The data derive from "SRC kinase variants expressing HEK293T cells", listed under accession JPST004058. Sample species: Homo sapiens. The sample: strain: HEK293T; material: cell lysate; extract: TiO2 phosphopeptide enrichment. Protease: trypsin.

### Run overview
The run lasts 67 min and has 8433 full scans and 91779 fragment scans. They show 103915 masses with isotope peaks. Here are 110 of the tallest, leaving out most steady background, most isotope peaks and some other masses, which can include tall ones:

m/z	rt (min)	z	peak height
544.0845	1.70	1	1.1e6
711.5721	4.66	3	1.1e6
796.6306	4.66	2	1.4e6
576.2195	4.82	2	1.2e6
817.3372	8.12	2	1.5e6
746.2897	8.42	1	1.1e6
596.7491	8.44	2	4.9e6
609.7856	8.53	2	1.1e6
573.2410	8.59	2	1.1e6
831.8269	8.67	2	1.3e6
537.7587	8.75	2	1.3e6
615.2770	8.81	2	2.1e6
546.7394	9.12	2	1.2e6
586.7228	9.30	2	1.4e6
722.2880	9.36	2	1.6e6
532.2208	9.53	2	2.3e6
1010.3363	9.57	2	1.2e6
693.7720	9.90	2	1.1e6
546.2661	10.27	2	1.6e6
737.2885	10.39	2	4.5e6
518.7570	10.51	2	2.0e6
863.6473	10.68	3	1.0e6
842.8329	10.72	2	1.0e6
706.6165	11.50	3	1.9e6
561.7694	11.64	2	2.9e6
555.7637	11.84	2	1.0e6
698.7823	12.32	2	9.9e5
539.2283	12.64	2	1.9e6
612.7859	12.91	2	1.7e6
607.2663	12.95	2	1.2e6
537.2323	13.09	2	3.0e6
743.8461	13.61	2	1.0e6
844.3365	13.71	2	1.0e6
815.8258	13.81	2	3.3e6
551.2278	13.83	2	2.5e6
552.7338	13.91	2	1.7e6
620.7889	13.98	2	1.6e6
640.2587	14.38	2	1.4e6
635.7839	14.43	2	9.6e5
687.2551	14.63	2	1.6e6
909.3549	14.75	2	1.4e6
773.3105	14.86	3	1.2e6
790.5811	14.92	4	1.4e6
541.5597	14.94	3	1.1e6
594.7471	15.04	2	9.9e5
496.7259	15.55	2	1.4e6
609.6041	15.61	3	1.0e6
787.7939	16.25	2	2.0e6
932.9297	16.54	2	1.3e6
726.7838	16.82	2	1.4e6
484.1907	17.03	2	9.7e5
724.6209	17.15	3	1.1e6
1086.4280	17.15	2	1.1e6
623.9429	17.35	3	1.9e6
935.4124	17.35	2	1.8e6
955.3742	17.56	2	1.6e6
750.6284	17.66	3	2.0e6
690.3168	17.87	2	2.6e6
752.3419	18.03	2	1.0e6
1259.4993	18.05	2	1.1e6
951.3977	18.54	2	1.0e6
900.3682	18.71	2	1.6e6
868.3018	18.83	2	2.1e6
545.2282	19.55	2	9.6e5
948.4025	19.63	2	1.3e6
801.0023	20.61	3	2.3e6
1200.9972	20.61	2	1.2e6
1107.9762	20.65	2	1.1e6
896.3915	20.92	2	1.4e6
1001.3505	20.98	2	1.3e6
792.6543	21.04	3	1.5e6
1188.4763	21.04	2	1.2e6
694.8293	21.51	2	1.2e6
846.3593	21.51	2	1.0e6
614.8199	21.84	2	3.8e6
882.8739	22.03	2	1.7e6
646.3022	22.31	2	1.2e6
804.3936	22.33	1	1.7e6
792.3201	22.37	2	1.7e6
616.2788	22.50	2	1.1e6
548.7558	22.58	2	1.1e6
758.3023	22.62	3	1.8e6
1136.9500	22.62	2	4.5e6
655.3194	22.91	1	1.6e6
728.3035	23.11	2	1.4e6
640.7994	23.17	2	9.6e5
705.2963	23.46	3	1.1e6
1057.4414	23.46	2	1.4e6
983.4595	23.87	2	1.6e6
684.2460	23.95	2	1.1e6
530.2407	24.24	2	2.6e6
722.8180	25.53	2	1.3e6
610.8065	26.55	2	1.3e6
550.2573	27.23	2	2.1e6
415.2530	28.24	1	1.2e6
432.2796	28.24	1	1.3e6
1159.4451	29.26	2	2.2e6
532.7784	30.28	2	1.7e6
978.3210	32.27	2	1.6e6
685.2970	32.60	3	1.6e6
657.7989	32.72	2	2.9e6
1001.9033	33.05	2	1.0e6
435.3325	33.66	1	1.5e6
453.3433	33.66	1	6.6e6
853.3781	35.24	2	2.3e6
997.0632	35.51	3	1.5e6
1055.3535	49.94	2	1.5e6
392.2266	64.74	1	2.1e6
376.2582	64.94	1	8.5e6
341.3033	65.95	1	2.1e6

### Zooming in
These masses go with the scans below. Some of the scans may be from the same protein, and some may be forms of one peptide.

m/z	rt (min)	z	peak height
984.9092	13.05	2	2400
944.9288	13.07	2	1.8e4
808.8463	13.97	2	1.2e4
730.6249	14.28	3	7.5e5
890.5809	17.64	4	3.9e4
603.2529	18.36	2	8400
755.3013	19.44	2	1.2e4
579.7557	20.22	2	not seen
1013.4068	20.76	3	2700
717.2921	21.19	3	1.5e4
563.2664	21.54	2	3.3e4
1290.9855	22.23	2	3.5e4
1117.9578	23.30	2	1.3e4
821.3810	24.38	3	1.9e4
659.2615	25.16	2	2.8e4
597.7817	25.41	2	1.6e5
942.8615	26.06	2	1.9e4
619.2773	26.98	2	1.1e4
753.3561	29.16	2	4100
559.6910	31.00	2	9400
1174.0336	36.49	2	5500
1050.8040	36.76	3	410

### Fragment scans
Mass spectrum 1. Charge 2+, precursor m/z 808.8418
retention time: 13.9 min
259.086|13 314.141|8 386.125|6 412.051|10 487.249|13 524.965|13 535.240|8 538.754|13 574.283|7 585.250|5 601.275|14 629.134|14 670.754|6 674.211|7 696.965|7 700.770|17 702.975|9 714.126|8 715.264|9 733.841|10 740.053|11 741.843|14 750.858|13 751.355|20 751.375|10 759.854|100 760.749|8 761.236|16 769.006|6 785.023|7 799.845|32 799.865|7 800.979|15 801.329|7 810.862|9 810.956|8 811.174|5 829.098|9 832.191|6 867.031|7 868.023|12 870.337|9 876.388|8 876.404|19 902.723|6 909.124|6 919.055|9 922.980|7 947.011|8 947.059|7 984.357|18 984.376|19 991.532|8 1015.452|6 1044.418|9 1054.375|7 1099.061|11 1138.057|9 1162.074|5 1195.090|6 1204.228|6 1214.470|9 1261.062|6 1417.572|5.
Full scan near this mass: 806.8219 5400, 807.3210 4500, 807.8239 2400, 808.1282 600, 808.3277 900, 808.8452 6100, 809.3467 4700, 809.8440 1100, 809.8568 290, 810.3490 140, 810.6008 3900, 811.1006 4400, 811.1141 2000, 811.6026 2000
Assignment: KADATSS[Phospho]QDSELER
Confidence: favoured
Not ruled out: KADATS[Phospho]SQDSELER (outside chance)
Source protein: Protein phosphatase EYA3 (EYA3, Q99504)
Identified fragments under the best match:
- 759.85: precursor-H3PO4++
- 799.85: precursor-H2O++
- 984.38: b9
- 876.40: y7
- 700.77: y12-NH3++
- 487.25: b5
- 1214.47: y10-NH3
- 1054.38: b10-NH3
- 574.28: b6
- 1417.57: y12

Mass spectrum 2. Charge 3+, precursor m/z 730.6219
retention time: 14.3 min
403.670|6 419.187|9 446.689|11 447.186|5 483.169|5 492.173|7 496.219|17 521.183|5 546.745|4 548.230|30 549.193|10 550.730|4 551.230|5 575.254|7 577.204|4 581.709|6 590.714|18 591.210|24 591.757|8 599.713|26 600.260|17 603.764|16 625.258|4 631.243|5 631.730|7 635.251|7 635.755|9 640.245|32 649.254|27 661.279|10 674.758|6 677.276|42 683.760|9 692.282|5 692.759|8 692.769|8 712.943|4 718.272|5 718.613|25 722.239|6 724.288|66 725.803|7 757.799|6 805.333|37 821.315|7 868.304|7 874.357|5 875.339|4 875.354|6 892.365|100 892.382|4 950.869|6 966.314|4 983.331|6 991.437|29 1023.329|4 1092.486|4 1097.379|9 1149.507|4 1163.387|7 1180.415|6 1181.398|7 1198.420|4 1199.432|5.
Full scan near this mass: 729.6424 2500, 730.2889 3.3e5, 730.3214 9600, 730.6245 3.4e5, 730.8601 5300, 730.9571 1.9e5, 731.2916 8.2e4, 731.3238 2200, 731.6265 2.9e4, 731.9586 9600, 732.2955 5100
Assignment: not identified

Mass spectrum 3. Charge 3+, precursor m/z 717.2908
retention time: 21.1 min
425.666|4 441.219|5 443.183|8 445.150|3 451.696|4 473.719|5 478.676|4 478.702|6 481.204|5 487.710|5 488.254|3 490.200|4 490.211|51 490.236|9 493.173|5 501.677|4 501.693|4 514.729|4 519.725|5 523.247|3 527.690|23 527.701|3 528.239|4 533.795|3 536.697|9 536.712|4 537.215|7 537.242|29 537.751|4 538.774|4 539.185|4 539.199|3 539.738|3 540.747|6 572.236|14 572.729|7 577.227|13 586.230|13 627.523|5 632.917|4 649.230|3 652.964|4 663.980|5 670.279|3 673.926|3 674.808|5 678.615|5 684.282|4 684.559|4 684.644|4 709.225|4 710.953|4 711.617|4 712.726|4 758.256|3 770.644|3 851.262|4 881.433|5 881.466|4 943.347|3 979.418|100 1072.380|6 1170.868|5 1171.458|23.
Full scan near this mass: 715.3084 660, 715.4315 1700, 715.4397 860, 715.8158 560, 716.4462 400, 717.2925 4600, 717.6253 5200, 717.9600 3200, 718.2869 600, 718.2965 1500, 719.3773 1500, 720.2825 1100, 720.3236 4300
Assignment: RS[Phospho]SQPS[Phospho]PTAVPASDS[Phospho]PPTK
Confidence: outside chance
Not ruled out: RSS[Phospho]QPS[Phospho]PTAVPASDS[Phospho]PPTK (outside chance)
Source protein: MAP7 domain-containing protein 1 (MAP7D1, Q3KQU3), if the peptide is right
Identified fragments under the best match:
- 979.42: y9
- 490.21: y9++
- 537.24: b10-H3PO4++
- 1171.46: b10
- 527.69: b9-H2O++
- 586.23: b10++
- 577.23: b10-H2O++
- 536.70: b9++
- 1072.38: b9
- 487.71: b9-H3PO4++
- 441.22: b4-H3PO4
- 481.20: y9-H2O++
- 881.43: y9-H3PO4
- 711.62: precursor-NH3+++
- 684.64: precursor-H3PO4+++
- 539.74: y10++
- 670.28: b12++
- 539.20: b4
- 943.35: b17-NH3++

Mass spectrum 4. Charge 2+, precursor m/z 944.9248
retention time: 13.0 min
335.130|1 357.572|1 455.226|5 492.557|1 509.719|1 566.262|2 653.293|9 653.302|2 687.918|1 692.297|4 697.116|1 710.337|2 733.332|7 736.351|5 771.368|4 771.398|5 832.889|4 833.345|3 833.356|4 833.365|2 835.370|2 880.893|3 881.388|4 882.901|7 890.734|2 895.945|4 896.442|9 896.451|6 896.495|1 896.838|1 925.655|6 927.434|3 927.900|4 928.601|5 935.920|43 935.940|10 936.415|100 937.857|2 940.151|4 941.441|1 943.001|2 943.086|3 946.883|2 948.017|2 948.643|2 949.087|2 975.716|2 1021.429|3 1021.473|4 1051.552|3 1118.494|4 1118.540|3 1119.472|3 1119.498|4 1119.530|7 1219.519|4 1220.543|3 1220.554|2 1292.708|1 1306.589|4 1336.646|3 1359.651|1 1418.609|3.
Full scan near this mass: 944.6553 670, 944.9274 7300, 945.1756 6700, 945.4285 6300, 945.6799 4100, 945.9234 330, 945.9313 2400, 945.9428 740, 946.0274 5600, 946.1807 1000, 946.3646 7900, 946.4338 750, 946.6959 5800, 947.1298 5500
Assignment: QPASAQSTPSTTPHSS[Phospho]PK
Confidence: uncertain
Not ruled out: QPASAQSTPSTT[Phospho]PHSSPK (outside chance); QPASAQSTPSTTPHS[Phospho]SPK (outside chance)
Source protein: Putative monooxygenase p33MONOX (KIAA1191, Q96A73)
Identified fragments under the best match:
- 936.42: precursor-NH3++
- 935.92: precursor-H2O++
- 653.29: b7-NH3
- 896.45: precursor-H3PO4++ isotope
- 455.23: b5
- 1219.52: y11
- 771.37: b8
- 895.95: precursor-H3PO4++
- 881.39: y17++ isotope
- 1306.59: y12
- 1119.50: y10 isotope
- 833.36: y7
- 1118.49: y10
- 1336.65: y13-H3PO4
- 880.89: y17++
- 1021.43: y9
- 566.26: b6-NH3

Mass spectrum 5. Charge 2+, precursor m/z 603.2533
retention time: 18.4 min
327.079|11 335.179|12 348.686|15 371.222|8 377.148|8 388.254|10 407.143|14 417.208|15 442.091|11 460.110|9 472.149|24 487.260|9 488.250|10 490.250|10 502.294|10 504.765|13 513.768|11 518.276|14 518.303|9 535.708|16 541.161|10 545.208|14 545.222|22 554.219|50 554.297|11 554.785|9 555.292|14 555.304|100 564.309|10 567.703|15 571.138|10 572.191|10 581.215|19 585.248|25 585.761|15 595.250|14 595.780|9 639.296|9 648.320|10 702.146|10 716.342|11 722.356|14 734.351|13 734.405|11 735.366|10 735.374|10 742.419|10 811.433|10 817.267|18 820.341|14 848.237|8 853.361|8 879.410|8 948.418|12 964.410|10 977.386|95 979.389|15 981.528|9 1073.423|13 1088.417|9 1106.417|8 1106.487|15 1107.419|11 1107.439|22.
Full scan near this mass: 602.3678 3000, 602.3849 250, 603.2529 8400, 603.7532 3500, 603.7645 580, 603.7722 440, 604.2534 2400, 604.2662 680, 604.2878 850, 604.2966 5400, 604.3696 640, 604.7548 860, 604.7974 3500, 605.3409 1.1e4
Assignment: VEY[Phospho]SEEELK
Confidence: secure
Source protein: X-ray repair cross-complementing protein 6 (XRCC6, P12956)
Identified fragments:
- 977.39: y7
- 472.15: b3
- 817.27: b6
- 518.28: y4
- 545.21: y8-NH3++
- 734.35: y6
- 716.34: y6-H2O
- 1107.42: y8 isotope
- 541.16: b4-H2O
- 460.11: EY[Phospho]S internal
- 1088.42: y8-H2O
- 371.22: y3-H2O
- 1106.42: y8

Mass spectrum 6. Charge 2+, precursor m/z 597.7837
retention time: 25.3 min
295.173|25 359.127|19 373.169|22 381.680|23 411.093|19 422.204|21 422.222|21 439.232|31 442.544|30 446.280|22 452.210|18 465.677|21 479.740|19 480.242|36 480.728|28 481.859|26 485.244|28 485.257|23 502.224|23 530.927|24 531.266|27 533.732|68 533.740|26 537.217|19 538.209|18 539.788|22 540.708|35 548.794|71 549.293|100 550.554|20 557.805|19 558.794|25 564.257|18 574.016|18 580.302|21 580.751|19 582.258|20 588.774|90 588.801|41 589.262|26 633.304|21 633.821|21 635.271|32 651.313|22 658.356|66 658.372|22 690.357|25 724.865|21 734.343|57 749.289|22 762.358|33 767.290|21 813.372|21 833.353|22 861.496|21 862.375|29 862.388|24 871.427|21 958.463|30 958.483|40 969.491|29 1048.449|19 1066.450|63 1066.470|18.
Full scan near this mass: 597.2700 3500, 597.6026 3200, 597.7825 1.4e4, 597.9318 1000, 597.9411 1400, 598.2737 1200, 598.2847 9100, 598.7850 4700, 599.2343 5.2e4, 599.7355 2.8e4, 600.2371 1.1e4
Assignment: KPS[Phospho]GSPDLWK
Confidence: uncertain
Not ruled out: KPSGS[Phospho]PDLWK (uncertain)
Source protein: Chromosome alignment-maintaining phosphoprotein 1 (CHAMP1, Q96JM3)
Identified fragments under the best match:
- 588.77: precursor-H2O++
- 548.79: precursor-H3PO4++
- 533.73: y9++
- 658.36: y5
- 439.23: b5-H3PO4
- 862.38: b8
- 589.26: precursor-NH3++
- 295.17: b3-H3PO4
- 749.29: b7
- 651.31: b7-H3PO4
- 446.28: y3
- 871.43: y8-H3PO4
- 1048.45: b9
- 537.22: b5
- 1066.47: y9

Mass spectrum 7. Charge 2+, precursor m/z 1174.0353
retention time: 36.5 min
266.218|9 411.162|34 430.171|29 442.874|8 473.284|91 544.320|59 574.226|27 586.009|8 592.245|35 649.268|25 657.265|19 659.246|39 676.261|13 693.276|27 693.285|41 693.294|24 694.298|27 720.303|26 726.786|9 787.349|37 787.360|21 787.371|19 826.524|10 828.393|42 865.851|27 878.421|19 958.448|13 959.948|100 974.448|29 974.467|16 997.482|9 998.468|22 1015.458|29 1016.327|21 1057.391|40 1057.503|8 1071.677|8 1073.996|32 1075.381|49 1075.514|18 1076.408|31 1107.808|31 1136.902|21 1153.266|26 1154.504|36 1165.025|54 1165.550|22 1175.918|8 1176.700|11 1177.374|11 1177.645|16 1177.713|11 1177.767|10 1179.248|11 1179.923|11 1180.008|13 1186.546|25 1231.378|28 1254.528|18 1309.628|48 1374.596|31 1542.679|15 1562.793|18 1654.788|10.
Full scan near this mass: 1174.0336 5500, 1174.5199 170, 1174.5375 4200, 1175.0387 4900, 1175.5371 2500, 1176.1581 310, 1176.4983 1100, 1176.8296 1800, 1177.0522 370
Assignment: EAGGNYTPALTEQEVY[Phospho]AQVAR
Confidence: secure
Source protein: Paired amphipathic helix protein Sin3a (SIN3A, Q96ST3)
Identified fragments:
- 959.95: y16++
- 473.28: y4
- 544.32: y5
- 1165.03: precursor-H2O++
- 693.29: b7
- 787.35: y6
- 592.25: b6
- 411.16: b5-H2O
- 1074.00: y19++
- 1015.46: y8
- 574.23: b6-H2O
- 1186.55: b12-H2O
- 878.42: y15++
- 1075.51: b11
- 974.47: b10
- 676.26: b7-NH3
- 1654.79: y14
- 1057.50: b11-H2O

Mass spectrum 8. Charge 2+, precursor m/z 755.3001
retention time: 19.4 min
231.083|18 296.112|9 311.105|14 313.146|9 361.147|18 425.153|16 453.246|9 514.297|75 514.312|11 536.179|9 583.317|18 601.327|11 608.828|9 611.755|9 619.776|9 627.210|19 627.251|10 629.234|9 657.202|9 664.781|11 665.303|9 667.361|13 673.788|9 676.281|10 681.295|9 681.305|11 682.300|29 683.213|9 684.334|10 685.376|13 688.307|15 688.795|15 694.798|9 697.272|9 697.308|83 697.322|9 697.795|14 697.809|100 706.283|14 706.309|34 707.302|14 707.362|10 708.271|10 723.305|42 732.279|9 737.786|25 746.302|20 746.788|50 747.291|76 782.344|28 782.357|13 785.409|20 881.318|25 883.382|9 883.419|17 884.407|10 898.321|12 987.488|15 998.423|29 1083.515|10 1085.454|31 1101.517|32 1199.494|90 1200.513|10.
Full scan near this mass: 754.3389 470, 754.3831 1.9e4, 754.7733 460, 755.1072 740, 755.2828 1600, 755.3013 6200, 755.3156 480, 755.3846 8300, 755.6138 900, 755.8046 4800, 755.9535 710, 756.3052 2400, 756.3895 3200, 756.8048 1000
Assignment: YM[Oxidation]NSDTTS[Phospho]PELR
Confidence: probable
Source protein: Paired amphipathic helix protein Sin3a (SIN3A, Q96ST3)
Identified fragments:
- 1199.49: y10
- 747.29: precursor-NH3++ isotope
- 514.30: y4
- 746.79: precursor-NH3++
- 723.31: precursor-CH4SO++
- 706.31: precursor-H3PO4++
- 1101.52: y10-H3PO4
- 1085.45: y9
- 998.42: y8
- 782.34: y6
- 746.30: precursor-H2O++
- 785.41: y7-H3PO4
- 627.21: b5
- 583.32: y5-H3PO4
- 425.15: b3
- 987.49: y9-H3PO4
- 311.11: b2
- 898.32: b8-H3PO4
- 883.38: y7
- 681.30: y5

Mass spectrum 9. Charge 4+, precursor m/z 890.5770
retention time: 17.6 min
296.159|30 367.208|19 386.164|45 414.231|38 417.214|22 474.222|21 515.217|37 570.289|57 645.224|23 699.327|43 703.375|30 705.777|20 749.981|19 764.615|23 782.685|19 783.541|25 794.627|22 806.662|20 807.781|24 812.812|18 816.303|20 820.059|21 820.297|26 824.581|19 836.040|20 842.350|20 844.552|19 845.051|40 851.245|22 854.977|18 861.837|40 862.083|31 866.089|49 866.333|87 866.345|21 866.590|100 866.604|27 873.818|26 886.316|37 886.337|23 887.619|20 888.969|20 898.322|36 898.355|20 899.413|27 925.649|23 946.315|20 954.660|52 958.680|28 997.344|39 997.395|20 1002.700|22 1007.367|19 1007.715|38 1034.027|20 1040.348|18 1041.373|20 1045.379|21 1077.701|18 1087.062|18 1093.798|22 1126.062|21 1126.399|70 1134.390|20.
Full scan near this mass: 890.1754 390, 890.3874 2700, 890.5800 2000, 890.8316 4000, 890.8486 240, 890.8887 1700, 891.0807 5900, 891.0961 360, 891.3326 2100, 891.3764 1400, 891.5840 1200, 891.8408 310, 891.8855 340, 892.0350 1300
Assignment: ALEQQEAESDS[Phospho]S[Phospho]DTEEKDDDDDDEEDVGKR
Confidence: outside chance
Not ruled out: ALEQQEAES[Phospho]DSS[Phospho]DTEEKDDDDDDEEDVGKR (outside chance); ALEQQEAESDS[Phospho]SDT[Phospho]EEKDDDDDDEEDVGKR (outside chance); ALEQQEAES[Phospho]DS[Phospho]SDTEEKDDDDDDEEDVGKR (outside chance)
Source protein: Protein MAK16 homolog (MAK16, Q9BXY0), if the peptide is right
Identified fragments under the best match:
- 866.59: precursor-H3PO4++++ 2nd isotope
- 866.33: precursor-H3PO4++++ isotope
- 570.29: b5
- 866.09: precursor-H3PO4++++
- 699.33: b6
- 997.34: y25+++
- 886.32: precursor-NH3++++
- 296.16: b3-H2O
- 703.38: y6
- 866.60: precursor-H3PO4++++ 2nd isotope
- 899.41: b8
- 764.62: y19+++
- 866.35: precursor-H3PO4++++ isotope
- 474.22: y8++
- 1134.39: b19++
- 844.55: y28++++

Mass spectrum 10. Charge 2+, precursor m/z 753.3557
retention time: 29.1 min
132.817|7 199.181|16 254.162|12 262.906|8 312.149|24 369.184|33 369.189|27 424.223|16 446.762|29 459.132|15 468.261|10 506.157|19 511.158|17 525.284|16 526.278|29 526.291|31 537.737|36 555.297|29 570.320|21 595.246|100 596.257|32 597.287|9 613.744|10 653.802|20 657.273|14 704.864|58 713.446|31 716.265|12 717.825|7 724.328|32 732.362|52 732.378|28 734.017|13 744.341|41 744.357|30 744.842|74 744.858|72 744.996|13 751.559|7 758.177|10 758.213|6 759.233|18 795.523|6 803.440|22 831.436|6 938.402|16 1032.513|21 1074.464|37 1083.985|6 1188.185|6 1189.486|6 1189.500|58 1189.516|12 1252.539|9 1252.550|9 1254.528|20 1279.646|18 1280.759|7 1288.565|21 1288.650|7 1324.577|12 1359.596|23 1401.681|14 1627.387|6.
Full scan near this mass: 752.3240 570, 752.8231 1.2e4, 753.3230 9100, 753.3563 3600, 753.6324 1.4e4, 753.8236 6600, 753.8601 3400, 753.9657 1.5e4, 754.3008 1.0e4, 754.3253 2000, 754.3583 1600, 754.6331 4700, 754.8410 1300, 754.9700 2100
Assignment: RPDVTYVY[Phospho]DVAK
Confidence: secure
Source protein: Serine/threonine-protein kinase Nek7 (NEK7, Q8TDX7)
Identified fragments:
- 595.25: b9++
- 744.84: precursor-NH3++
- 732.36: b6
- 1074.46: b8
- 537.74: b8++
- 744.36: precursor-H2O++
- 369.19: b3
- 1359.60: b11
- 803.44: a7
- 1288.57: b10
- 657.27: y5-H2O
- 254.16: b2
- 468.26: b4
- 1252.55: y10
- 831.44: b7
- 1189.49: b9

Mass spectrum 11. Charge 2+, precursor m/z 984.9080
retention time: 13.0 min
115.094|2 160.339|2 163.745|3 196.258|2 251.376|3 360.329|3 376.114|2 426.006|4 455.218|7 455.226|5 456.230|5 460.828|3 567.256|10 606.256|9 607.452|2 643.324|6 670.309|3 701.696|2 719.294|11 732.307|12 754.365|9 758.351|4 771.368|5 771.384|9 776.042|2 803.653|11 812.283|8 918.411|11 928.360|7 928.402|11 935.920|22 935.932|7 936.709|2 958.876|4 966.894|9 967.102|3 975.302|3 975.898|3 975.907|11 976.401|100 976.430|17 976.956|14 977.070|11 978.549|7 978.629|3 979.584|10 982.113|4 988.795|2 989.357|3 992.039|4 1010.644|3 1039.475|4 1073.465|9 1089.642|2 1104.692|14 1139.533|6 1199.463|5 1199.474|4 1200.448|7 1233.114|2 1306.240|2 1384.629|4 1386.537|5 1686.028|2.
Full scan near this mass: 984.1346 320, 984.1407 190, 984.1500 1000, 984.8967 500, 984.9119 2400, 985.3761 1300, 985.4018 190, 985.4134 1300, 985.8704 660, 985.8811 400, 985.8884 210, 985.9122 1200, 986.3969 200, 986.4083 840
Assignment: QPASAQSTPSTT[Phospho]PHSS[Phospho]PK
Confidence: outside chance
Not ruled out: QPASAQSTPS[Phospho]TTPHSS[Phospho]PK (outside chance); QPASAQSTPSTT[Phospho]PHS[Phospho]SPK (outside chance); QPASAQSTPSTTPHS[Phospho]S[Phospho]PK (outside chance)
Source protein: Putative monooxygenase p33MONOX (KIAA1191, Q96A73), if the peptide is right
Identified fragments under the best match:
- 976.40: precursor-NH3++
- 935.92: precursor-H3PO4++
- 732.31: y6
- 975.91: precursor-H2O++
- 1139.53: b12-H3PO4
- 1386.54: y12
- 771.37: b8
- 455.23: b5
- 1039.48: b11-NH3
- 670.31: b7

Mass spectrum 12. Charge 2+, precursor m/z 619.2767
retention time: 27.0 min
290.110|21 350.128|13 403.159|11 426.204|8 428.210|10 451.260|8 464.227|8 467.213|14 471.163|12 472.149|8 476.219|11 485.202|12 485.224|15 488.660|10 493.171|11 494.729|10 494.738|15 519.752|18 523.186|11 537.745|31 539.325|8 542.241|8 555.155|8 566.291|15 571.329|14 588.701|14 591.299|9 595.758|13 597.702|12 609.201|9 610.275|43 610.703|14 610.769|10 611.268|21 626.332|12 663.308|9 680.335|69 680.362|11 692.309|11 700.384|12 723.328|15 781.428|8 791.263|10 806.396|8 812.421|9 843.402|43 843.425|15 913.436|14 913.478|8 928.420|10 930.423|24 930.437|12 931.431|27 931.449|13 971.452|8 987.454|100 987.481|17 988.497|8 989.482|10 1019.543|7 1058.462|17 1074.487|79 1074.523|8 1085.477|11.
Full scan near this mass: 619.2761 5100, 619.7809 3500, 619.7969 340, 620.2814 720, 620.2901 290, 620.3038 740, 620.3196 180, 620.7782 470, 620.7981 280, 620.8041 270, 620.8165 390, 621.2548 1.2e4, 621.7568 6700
Assignment: YSGSYNDYLR
Confidence: secure
Source protein: RNA-binding protein 14 (RBM14, Q96PK6)
Identified fragments:
- 987.45: y8
- 1074.49: y9
- 680.34: y5
- 610.28: precursor-H2O++
- 843.40: y6
- 537.75: y9++
- 290.11: b3-H2O
- 566.29: y4
- 485.22: y8-H2O++
- 931.45: y7 isotope
- 930.44: y7
- 610.77: precursor-NH3++
- 663.31: y5-NH3
- 451.26: y3

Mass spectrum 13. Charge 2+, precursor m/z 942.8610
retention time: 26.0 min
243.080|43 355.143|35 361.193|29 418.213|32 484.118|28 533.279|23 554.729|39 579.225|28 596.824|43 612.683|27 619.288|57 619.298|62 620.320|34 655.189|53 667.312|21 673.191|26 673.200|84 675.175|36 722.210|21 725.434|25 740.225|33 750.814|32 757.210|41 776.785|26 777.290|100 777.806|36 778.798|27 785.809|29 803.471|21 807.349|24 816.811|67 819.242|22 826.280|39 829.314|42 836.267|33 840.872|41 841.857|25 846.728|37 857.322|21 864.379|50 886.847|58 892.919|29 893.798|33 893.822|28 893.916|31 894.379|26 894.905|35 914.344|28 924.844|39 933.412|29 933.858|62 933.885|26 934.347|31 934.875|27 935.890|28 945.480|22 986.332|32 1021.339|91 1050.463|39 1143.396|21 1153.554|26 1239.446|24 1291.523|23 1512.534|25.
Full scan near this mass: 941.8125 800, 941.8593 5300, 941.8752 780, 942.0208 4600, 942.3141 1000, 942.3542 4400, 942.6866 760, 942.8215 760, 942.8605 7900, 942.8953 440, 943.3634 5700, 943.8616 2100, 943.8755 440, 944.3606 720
Assignment: GGGGSGGY[Phospho]YGQGGMSGGGWR
Confidence: probable
Source protein: Heterogeneous nuclear ribonucleoprotein H3 (HNRNPH3, P31942)
Identified fragments:
- 1021.34: b11
- 673.20: b8
- 619.30: y6
- 933.86: precursor-H2O++
- 655.19: b8-H2O
- 864.38: y9
- 355.14: b6-H2O
- 836.27: b9
- 418.21: y3
- 934.35: precursor-NH3++
- 361.19: y2
- 914.34: y19++
- 776.79: y15-NH3++
- 807.35: y8
- 857.32: y17++

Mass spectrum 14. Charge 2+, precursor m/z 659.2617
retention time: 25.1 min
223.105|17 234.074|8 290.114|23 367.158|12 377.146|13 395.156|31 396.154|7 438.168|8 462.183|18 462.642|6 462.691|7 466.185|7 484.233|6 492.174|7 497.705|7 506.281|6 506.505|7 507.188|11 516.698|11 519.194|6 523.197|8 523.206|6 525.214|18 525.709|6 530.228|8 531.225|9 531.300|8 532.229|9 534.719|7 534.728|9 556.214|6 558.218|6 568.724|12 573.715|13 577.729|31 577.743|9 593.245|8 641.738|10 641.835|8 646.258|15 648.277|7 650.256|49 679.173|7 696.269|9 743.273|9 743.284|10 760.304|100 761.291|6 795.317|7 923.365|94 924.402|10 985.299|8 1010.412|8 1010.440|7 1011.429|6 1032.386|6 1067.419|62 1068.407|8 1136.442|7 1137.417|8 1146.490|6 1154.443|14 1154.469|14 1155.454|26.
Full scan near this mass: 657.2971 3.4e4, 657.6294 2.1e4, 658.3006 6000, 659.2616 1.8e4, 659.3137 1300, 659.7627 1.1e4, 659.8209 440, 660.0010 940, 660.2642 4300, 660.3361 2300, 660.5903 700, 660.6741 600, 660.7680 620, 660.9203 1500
Against scan 12, this peptide measures about 79.97 Da heavier. Shifted by that mass: scan 12's y4 to 646.26, y5 to 760.30, y6 to 923.37, y8 to 1067.42, y9 to 1154.44.
Assignment: YSGSYNDY[Phospho]LR
Confidence: secure
Source protein: RNA-binding protein 14 (RBM14, Q96PK6)
Identified fragments:
- 760.30: y5
- 923.37: y6
- 1067.42: y8
- 650.26: precursor-H2O++
- 395.16: b4
- 577.73: y9++
- 290.11: b3-H2O
- 525.21: y8-H2O++
- 462.18: y6++
- 223.11: a2
- 646.26: y4
- 1154.44: y9
- 377.15: b4-H2O
- 367.16: a4
- 568.72: y9-H2O++
- 743.27: y5-NH3
- 1137.42: y9-NH3
- 1136.44: y9-H2O
- 558.22: b5

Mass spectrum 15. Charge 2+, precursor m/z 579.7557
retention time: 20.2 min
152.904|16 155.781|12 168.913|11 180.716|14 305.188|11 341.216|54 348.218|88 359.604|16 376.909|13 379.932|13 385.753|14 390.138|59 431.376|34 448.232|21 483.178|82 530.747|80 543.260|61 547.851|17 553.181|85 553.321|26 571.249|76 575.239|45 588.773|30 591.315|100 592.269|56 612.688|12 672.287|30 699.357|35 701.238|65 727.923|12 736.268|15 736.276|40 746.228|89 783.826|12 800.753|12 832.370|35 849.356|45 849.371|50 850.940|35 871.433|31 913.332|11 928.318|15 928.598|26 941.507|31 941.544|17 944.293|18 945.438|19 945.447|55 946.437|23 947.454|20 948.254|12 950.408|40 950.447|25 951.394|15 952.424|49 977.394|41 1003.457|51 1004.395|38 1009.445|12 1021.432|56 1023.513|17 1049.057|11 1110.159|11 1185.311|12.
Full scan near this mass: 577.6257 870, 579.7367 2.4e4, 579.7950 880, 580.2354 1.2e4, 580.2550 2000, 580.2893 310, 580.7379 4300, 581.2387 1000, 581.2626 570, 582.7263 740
Assignment: HATLSVC[Carbamidomethyl]Y[Phospho]K
Confidence: secure
Source protein: Metastasis-associated protein MTA1 (MTA1, Q13330)
Identified fragments:
- 591.32: b6-H2O
- 571.25: precursor-NH3++
- 390.14: y2
- 1021.43: y8
- 849.36: y6
- 736.28: y5
- 950.41: y7

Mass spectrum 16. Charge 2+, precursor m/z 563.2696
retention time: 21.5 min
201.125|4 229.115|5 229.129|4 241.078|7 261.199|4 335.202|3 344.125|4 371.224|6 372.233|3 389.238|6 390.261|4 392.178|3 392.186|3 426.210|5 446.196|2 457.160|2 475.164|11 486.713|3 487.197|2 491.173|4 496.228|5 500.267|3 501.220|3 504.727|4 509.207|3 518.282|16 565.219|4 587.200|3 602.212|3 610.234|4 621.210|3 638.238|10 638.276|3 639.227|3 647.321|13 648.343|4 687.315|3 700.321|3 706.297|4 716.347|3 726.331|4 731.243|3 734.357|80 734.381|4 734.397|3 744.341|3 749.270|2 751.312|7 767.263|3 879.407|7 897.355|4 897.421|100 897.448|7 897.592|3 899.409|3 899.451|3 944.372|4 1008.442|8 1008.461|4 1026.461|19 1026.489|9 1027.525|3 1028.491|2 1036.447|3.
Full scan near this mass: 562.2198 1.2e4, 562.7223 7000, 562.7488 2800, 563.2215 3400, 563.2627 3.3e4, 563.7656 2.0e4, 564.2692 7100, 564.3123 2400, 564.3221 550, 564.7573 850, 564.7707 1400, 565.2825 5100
Compared with scan 5, this peptide measures about 79.97 Da lighter. The peaks in common include that scan's y4 and y6. Moved by the same mass: that scan's b3 to 392.18, y7 to 897.42, y8 to 1026.46.
Assignment: VEYSEEELK
Confidence: secure
Source protein: X-ray repair cross-complementing protein 6 (XRCC6, P12956)
Identified fragments:
- 897.42: y7
- 734.36: y6
- 1026.46: y8
- 518.28: y4
- 647.32: y5
- 475.16: SEEE internal
- 879.41: y7-H2O
- 371.22: y3-H2O
- 389.24: y3
- 229.12: b2
- 201.13: a2
- 504.73: y8-H2O++
- 1008.46: y8-H2O
- 501.22: EEEL internal
- 392.18: b3
- 716.35: y6-H2O
- 500.27: y4-H2O

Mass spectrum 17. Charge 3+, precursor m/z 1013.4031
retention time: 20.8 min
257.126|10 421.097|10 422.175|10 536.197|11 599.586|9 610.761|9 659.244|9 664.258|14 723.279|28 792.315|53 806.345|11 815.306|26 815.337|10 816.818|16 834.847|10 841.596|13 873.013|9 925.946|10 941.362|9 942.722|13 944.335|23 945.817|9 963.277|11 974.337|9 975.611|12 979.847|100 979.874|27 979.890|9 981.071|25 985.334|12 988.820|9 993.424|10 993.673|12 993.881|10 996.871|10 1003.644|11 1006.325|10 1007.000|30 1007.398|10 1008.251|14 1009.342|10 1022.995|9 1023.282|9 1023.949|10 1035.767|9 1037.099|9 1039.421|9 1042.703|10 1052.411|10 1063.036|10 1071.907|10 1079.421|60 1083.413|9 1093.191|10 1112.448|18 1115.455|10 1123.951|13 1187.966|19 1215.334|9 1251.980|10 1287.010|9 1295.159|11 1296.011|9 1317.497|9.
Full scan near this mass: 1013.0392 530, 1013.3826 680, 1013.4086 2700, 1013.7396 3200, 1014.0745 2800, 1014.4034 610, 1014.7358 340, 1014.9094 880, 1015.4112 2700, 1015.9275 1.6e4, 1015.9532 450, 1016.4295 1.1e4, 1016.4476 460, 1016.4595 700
Assignment: [Gln->pyro-Glu]-QSSYSQQPYNNQGQQQNMESSGS[Phospho]QGGR
Confidence: outside chance
Not ruled out: [Gln->pyro-Glu]-QSSYSQQPYNNQGQQQNMESS[Phospho]GSQGGR (outside chance); [Gln->pyro-Glu]-QSSYSQQPYNNQGQQQNMES[Phospho]SGSQGGR (outside chance)
Source protein: TATA-binding protein-associated factor 2N (TAF15, Q92804)
Identified fragments under the best match:
- 792.32: b7
- 723.28: y13++
- 815.31: y8
- 944.34: y9
- 1187.97: y21++
- 664.26: b6
- 1123.95: y20++
- 536.20: b5
- 993.88: y18++
- 1007.40: precursor-H2O+++
- 1115.46: y20-NH3++
- 1287.01: y23-NH3++
- 1317.50: y12
- 659.24: y12++

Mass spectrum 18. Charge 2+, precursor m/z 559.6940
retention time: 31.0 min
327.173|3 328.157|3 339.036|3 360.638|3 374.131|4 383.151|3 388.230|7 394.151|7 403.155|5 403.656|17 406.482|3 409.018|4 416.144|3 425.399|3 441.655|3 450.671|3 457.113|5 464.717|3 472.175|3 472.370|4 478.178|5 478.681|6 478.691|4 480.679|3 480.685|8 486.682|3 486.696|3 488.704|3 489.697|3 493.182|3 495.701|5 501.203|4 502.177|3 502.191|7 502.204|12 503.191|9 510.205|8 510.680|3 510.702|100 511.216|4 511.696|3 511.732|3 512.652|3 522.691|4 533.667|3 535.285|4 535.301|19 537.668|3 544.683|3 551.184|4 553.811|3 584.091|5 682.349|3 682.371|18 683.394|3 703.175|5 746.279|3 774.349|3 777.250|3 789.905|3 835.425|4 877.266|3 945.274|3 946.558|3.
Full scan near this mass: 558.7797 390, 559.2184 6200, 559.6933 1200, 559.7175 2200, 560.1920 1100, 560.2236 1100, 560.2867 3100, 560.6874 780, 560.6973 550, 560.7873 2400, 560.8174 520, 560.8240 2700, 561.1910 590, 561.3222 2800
Assignment: unassigned

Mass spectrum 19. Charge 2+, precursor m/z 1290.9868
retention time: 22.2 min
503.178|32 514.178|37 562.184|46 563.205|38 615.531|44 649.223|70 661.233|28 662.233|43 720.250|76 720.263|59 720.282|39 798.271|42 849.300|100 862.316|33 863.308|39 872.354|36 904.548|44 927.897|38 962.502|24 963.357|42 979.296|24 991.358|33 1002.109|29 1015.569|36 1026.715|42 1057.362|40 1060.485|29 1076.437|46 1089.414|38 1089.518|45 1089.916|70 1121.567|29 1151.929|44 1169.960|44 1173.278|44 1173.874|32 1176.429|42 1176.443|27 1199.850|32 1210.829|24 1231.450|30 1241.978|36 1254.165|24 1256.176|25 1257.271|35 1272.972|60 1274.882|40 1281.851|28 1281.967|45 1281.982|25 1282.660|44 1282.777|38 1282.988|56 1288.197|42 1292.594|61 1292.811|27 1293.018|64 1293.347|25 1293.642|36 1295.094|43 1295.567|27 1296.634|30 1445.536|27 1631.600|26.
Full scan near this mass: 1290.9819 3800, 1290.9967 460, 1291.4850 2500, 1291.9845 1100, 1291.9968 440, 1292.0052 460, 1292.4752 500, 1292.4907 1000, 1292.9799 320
Assignment: TEGDEEAEEEQEENLEASGDY[Phospho]K
Confidence: probable
Source protein: X-ray repair cross-complementing protein 6 (XRCC6, P12956)
Identified fragments:
- 849.30: y7
- 1089.92: y18++
- 649.22: y5
- 720.26: y6
- 1076.44: y9
- 562.18: y4
- 514.18: b5-H2O
- 1241.98: precursor-H3PO4++
- 1231.45: y21-H2O++
- 661.23: b6
- 1445.54: y12-NH3
- 1281.98: precursor-H2O++

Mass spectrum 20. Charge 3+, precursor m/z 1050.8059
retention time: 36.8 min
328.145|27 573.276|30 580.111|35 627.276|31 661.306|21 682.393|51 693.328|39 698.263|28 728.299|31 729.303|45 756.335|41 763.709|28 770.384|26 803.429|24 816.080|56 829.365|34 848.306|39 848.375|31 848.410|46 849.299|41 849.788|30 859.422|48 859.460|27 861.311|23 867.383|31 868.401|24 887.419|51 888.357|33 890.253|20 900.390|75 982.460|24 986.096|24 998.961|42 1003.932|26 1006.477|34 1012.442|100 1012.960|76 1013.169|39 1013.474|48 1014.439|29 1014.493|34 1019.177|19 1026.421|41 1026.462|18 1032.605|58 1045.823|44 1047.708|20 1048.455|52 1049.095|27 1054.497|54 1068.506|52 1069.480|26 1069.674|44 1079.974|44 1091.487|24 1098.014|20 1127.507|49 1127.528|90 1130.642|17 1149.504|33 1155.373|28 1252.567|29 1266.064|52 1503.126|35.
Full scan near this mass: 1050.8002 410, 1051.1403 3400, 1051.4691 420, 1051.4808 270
Assignment: VEGSPTEEANLPTELQDNSLS[Phospho]PAASEAGEK
Confidence: uncertain
Source protein: Lipopolysaccharide-responsive and beige-like anchor protein (LRBA, P50851), if the peptide is right
Identified fragments:
- 1012.44: y19++
- 1127.53: b11
- 900.39: b9
- 859.42: y9
- 1026.42: y10
- 829.37: b8
- 728.30: y14++
- 1014.44: b10
- 1003.93: y19-NH3++

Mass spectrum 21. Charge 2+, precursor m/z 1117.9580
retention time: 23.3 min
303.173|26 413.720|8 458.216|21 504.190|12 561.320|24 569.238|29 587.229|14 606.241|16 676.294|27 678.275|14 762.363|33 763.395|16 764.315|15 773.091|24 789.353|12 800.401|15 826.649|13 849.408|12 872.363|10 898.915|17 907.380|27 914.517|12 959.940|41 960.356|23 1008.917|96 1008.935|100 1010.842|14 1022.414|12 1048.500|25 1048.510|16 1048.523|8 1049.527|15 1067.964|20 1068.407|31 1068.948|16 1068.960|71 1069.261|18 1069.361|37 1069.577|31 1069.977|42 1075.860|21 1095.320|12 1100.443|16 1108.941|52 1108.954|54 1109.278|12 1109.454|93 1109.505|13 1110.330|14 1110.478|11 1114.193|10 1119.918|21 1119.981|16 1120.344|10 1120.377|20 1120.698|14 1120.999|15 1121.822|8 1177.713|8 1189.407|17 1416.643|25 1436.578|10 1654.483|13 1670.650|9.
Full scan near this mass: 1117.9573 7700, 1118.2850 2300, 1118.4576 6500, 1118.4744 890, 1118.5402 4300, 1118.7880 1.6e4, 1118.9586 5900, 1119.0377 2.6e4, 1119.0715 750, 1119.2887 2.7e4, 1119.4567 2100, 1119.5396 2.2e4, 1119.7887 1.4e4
Assignment: MSPMGTASGSNS[Phospho]PTSDSASVQR
Confidence: favoured
Not ruled out: MSPMGTAS[Phospho]GSNSPTSDSASVQR (outside chance); MSPMGTASGS[Phospho]NSPTSDSASVQR (outside chance)
Source protein: AN1-type zinc finger protein 5 (ZFAND5, O76080)
Identified fragments under the best match:
- 1008.92: y20++
- 1109.45: precursor-NH3++
- 1068.96: precursor-H3PO4++
- 1108.95: precursor-H2O++
- 959.94: y20-H3PO4++
- 762.36: y7
- 907.38: b10
- 303.17: y2
- 587.23: b6-H2O
- 504.19: b5
- 849.41: y8

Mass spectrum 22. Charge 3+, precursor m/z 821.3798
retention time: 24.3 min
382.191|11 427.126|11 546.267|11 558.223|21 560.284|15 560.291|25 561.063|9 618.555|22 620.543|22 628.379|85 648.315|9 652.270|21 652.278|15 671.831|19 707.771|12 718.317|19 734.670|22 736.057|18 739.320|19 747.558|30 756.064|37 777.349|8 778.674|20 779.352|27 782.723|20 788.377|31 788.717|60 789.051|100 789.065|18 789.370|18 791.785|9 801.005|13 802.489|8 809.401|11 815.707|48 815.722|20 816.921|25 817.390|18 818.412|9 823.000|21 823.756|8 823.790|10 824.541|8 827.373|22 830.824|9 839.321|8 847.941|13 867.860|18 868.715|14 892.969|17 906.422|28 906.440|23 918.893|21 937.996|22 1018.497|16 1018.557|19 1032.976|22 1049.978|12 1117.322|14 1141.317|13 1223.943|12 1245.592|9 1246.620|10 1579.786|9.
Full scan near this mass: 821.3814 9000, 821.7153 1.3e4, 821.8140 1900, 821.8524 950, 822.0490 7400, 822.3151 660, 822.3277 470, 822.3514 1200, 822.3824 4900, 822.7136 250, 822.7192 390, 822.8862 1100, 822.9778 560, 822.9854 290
Assignment: S[Phospho]GTTPKPVINST[Phospho]PGRT[Phospho]PLRDK
Confidence: outside chance
Not ruled out: S[Phospho]GTTPKPVINS[Phospho]TPGRT[Phospho]PLRDK (outside chance); SGTT[Phospho]PKPVINST[Phospho]PGRT[Phospho]PLRDK (outside chance); SGTT[Phospho]PKPVINS[Phospho]TPGRT[Phospho]PLRDK (outside chance)
Source protein: Cell division cycle 5-like protein (CDC5L, Q99459), if the peptide is right
Identified fragments under the best match:
- 789.05: precursor-H3PO4+++ isotope
- 628.38: y5
- 788.72: precursor-H3PO4+++
- 815.71: precursor-NH3+++
- 827.37: b15++
- 652.27: b6
- 671.83: b13-H3PO4++
- 1018.50: y17++
- 560.28: y9++
- 427.13: b4
- 809.40: y6
- 1245.59: b12-H3PO4

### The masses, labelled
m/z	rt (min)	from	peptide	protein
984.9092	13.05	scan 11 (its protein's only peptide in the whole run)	QPASAQSTPSTT[Phospho]PHSS[Phospho]PK (only a guess)	KIAA1191, if the peptide is right (rests on one peptide)
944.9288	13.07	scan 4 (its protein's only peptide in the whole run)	QPASAQSTPSTTPHSS[Phospho]PK (site uncertain)	KIAA1191 (rests on one peptide)
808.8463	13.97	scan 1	KADATSS[Phospho]QDSELER (site uncertain)	EYA3
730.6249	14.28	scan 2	unknown	-
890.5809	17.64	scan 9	ALEQQEAESDS[Phospho]S[Phospho]DTEEKDDDDDDEEDVGKR (only a guess)	MAK16, if the peptide is right
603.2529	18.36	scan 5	VEY[Phospho]SEEELK	XRCC6
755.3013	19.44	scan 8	YM[Oxidation]NSDTTS[Phospho]PELR	SIN3A
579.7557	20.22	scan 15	HATLSVC[Carbamidomethyl]Y[Phospho]K	MTA1
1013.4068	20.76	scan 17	[Gln->pyro-Glu]-QSSYSQQPYNNQGQQQNMESSGS[Phospho]QGGR (site uncertain)	TAF15
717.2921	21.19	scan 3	RS[Phospho]SQPS[Phospho]PTAVPASDS[Phospho]PPTK (only a guess)	MAP7D1, if the peptide is right
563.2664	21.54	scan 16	VEYSEEELK	XRCC6
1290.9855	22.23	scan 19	TEGDEEAEEEQEENLEASGDY[Phospho]K	XRCC6
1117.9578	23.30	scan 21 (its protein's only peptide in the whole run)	MSPMGTASGSNS[Phospho]PTSDSASVQR (site uncertain)	ZFAND5 (rests on one peptide)
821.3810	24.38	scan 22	S[Phospho]GTTPKPVINST[Phospho]PGRT[Phospho]PLRDK (only a guess)	CDC5L, if the peptide is right
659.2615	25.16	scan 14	YSGSYNDY[Phospho]LR	RBM14
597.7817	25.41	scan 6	KPS[Phospho]GSPDLWK (site uncertain)	CHAMP1
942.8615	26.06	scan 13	GGGGSGGY[Phospho]YGQGGMSGGGWR	HNRNPH3
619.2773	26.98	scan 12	YSGSYNDYLR	RBM14
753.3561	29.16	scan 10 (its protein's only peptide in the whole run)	RPDVTYVY[Phospho]DVAK	NEK7 (rests on one peptide)
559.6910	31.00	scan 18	unknown	-
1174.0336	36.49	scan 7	EAGGNYTPALTEQEVY[Phospho]AQVAR	SIN3A
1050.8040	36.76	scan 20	VEGSPTEEANLPTELQDNSLS[Phospho]PAASEAGEK (uncertain)	LRBA, if the peptide is right

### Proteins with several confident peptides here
- Scans 5, 16 and 19: 2 peptides of X-ray repair cross-complementing protein 6 (XRCC6, P12956). These scans cover residues 10-31 and 557-565 of its 609 residues.
- Scans 7 and 8: 2 peptides of Paired amphipathic helix protein Sin3a (SIN3A, Q96ST3). These scans cover residues 344-364 and 1105-1116 of its 1273 residues.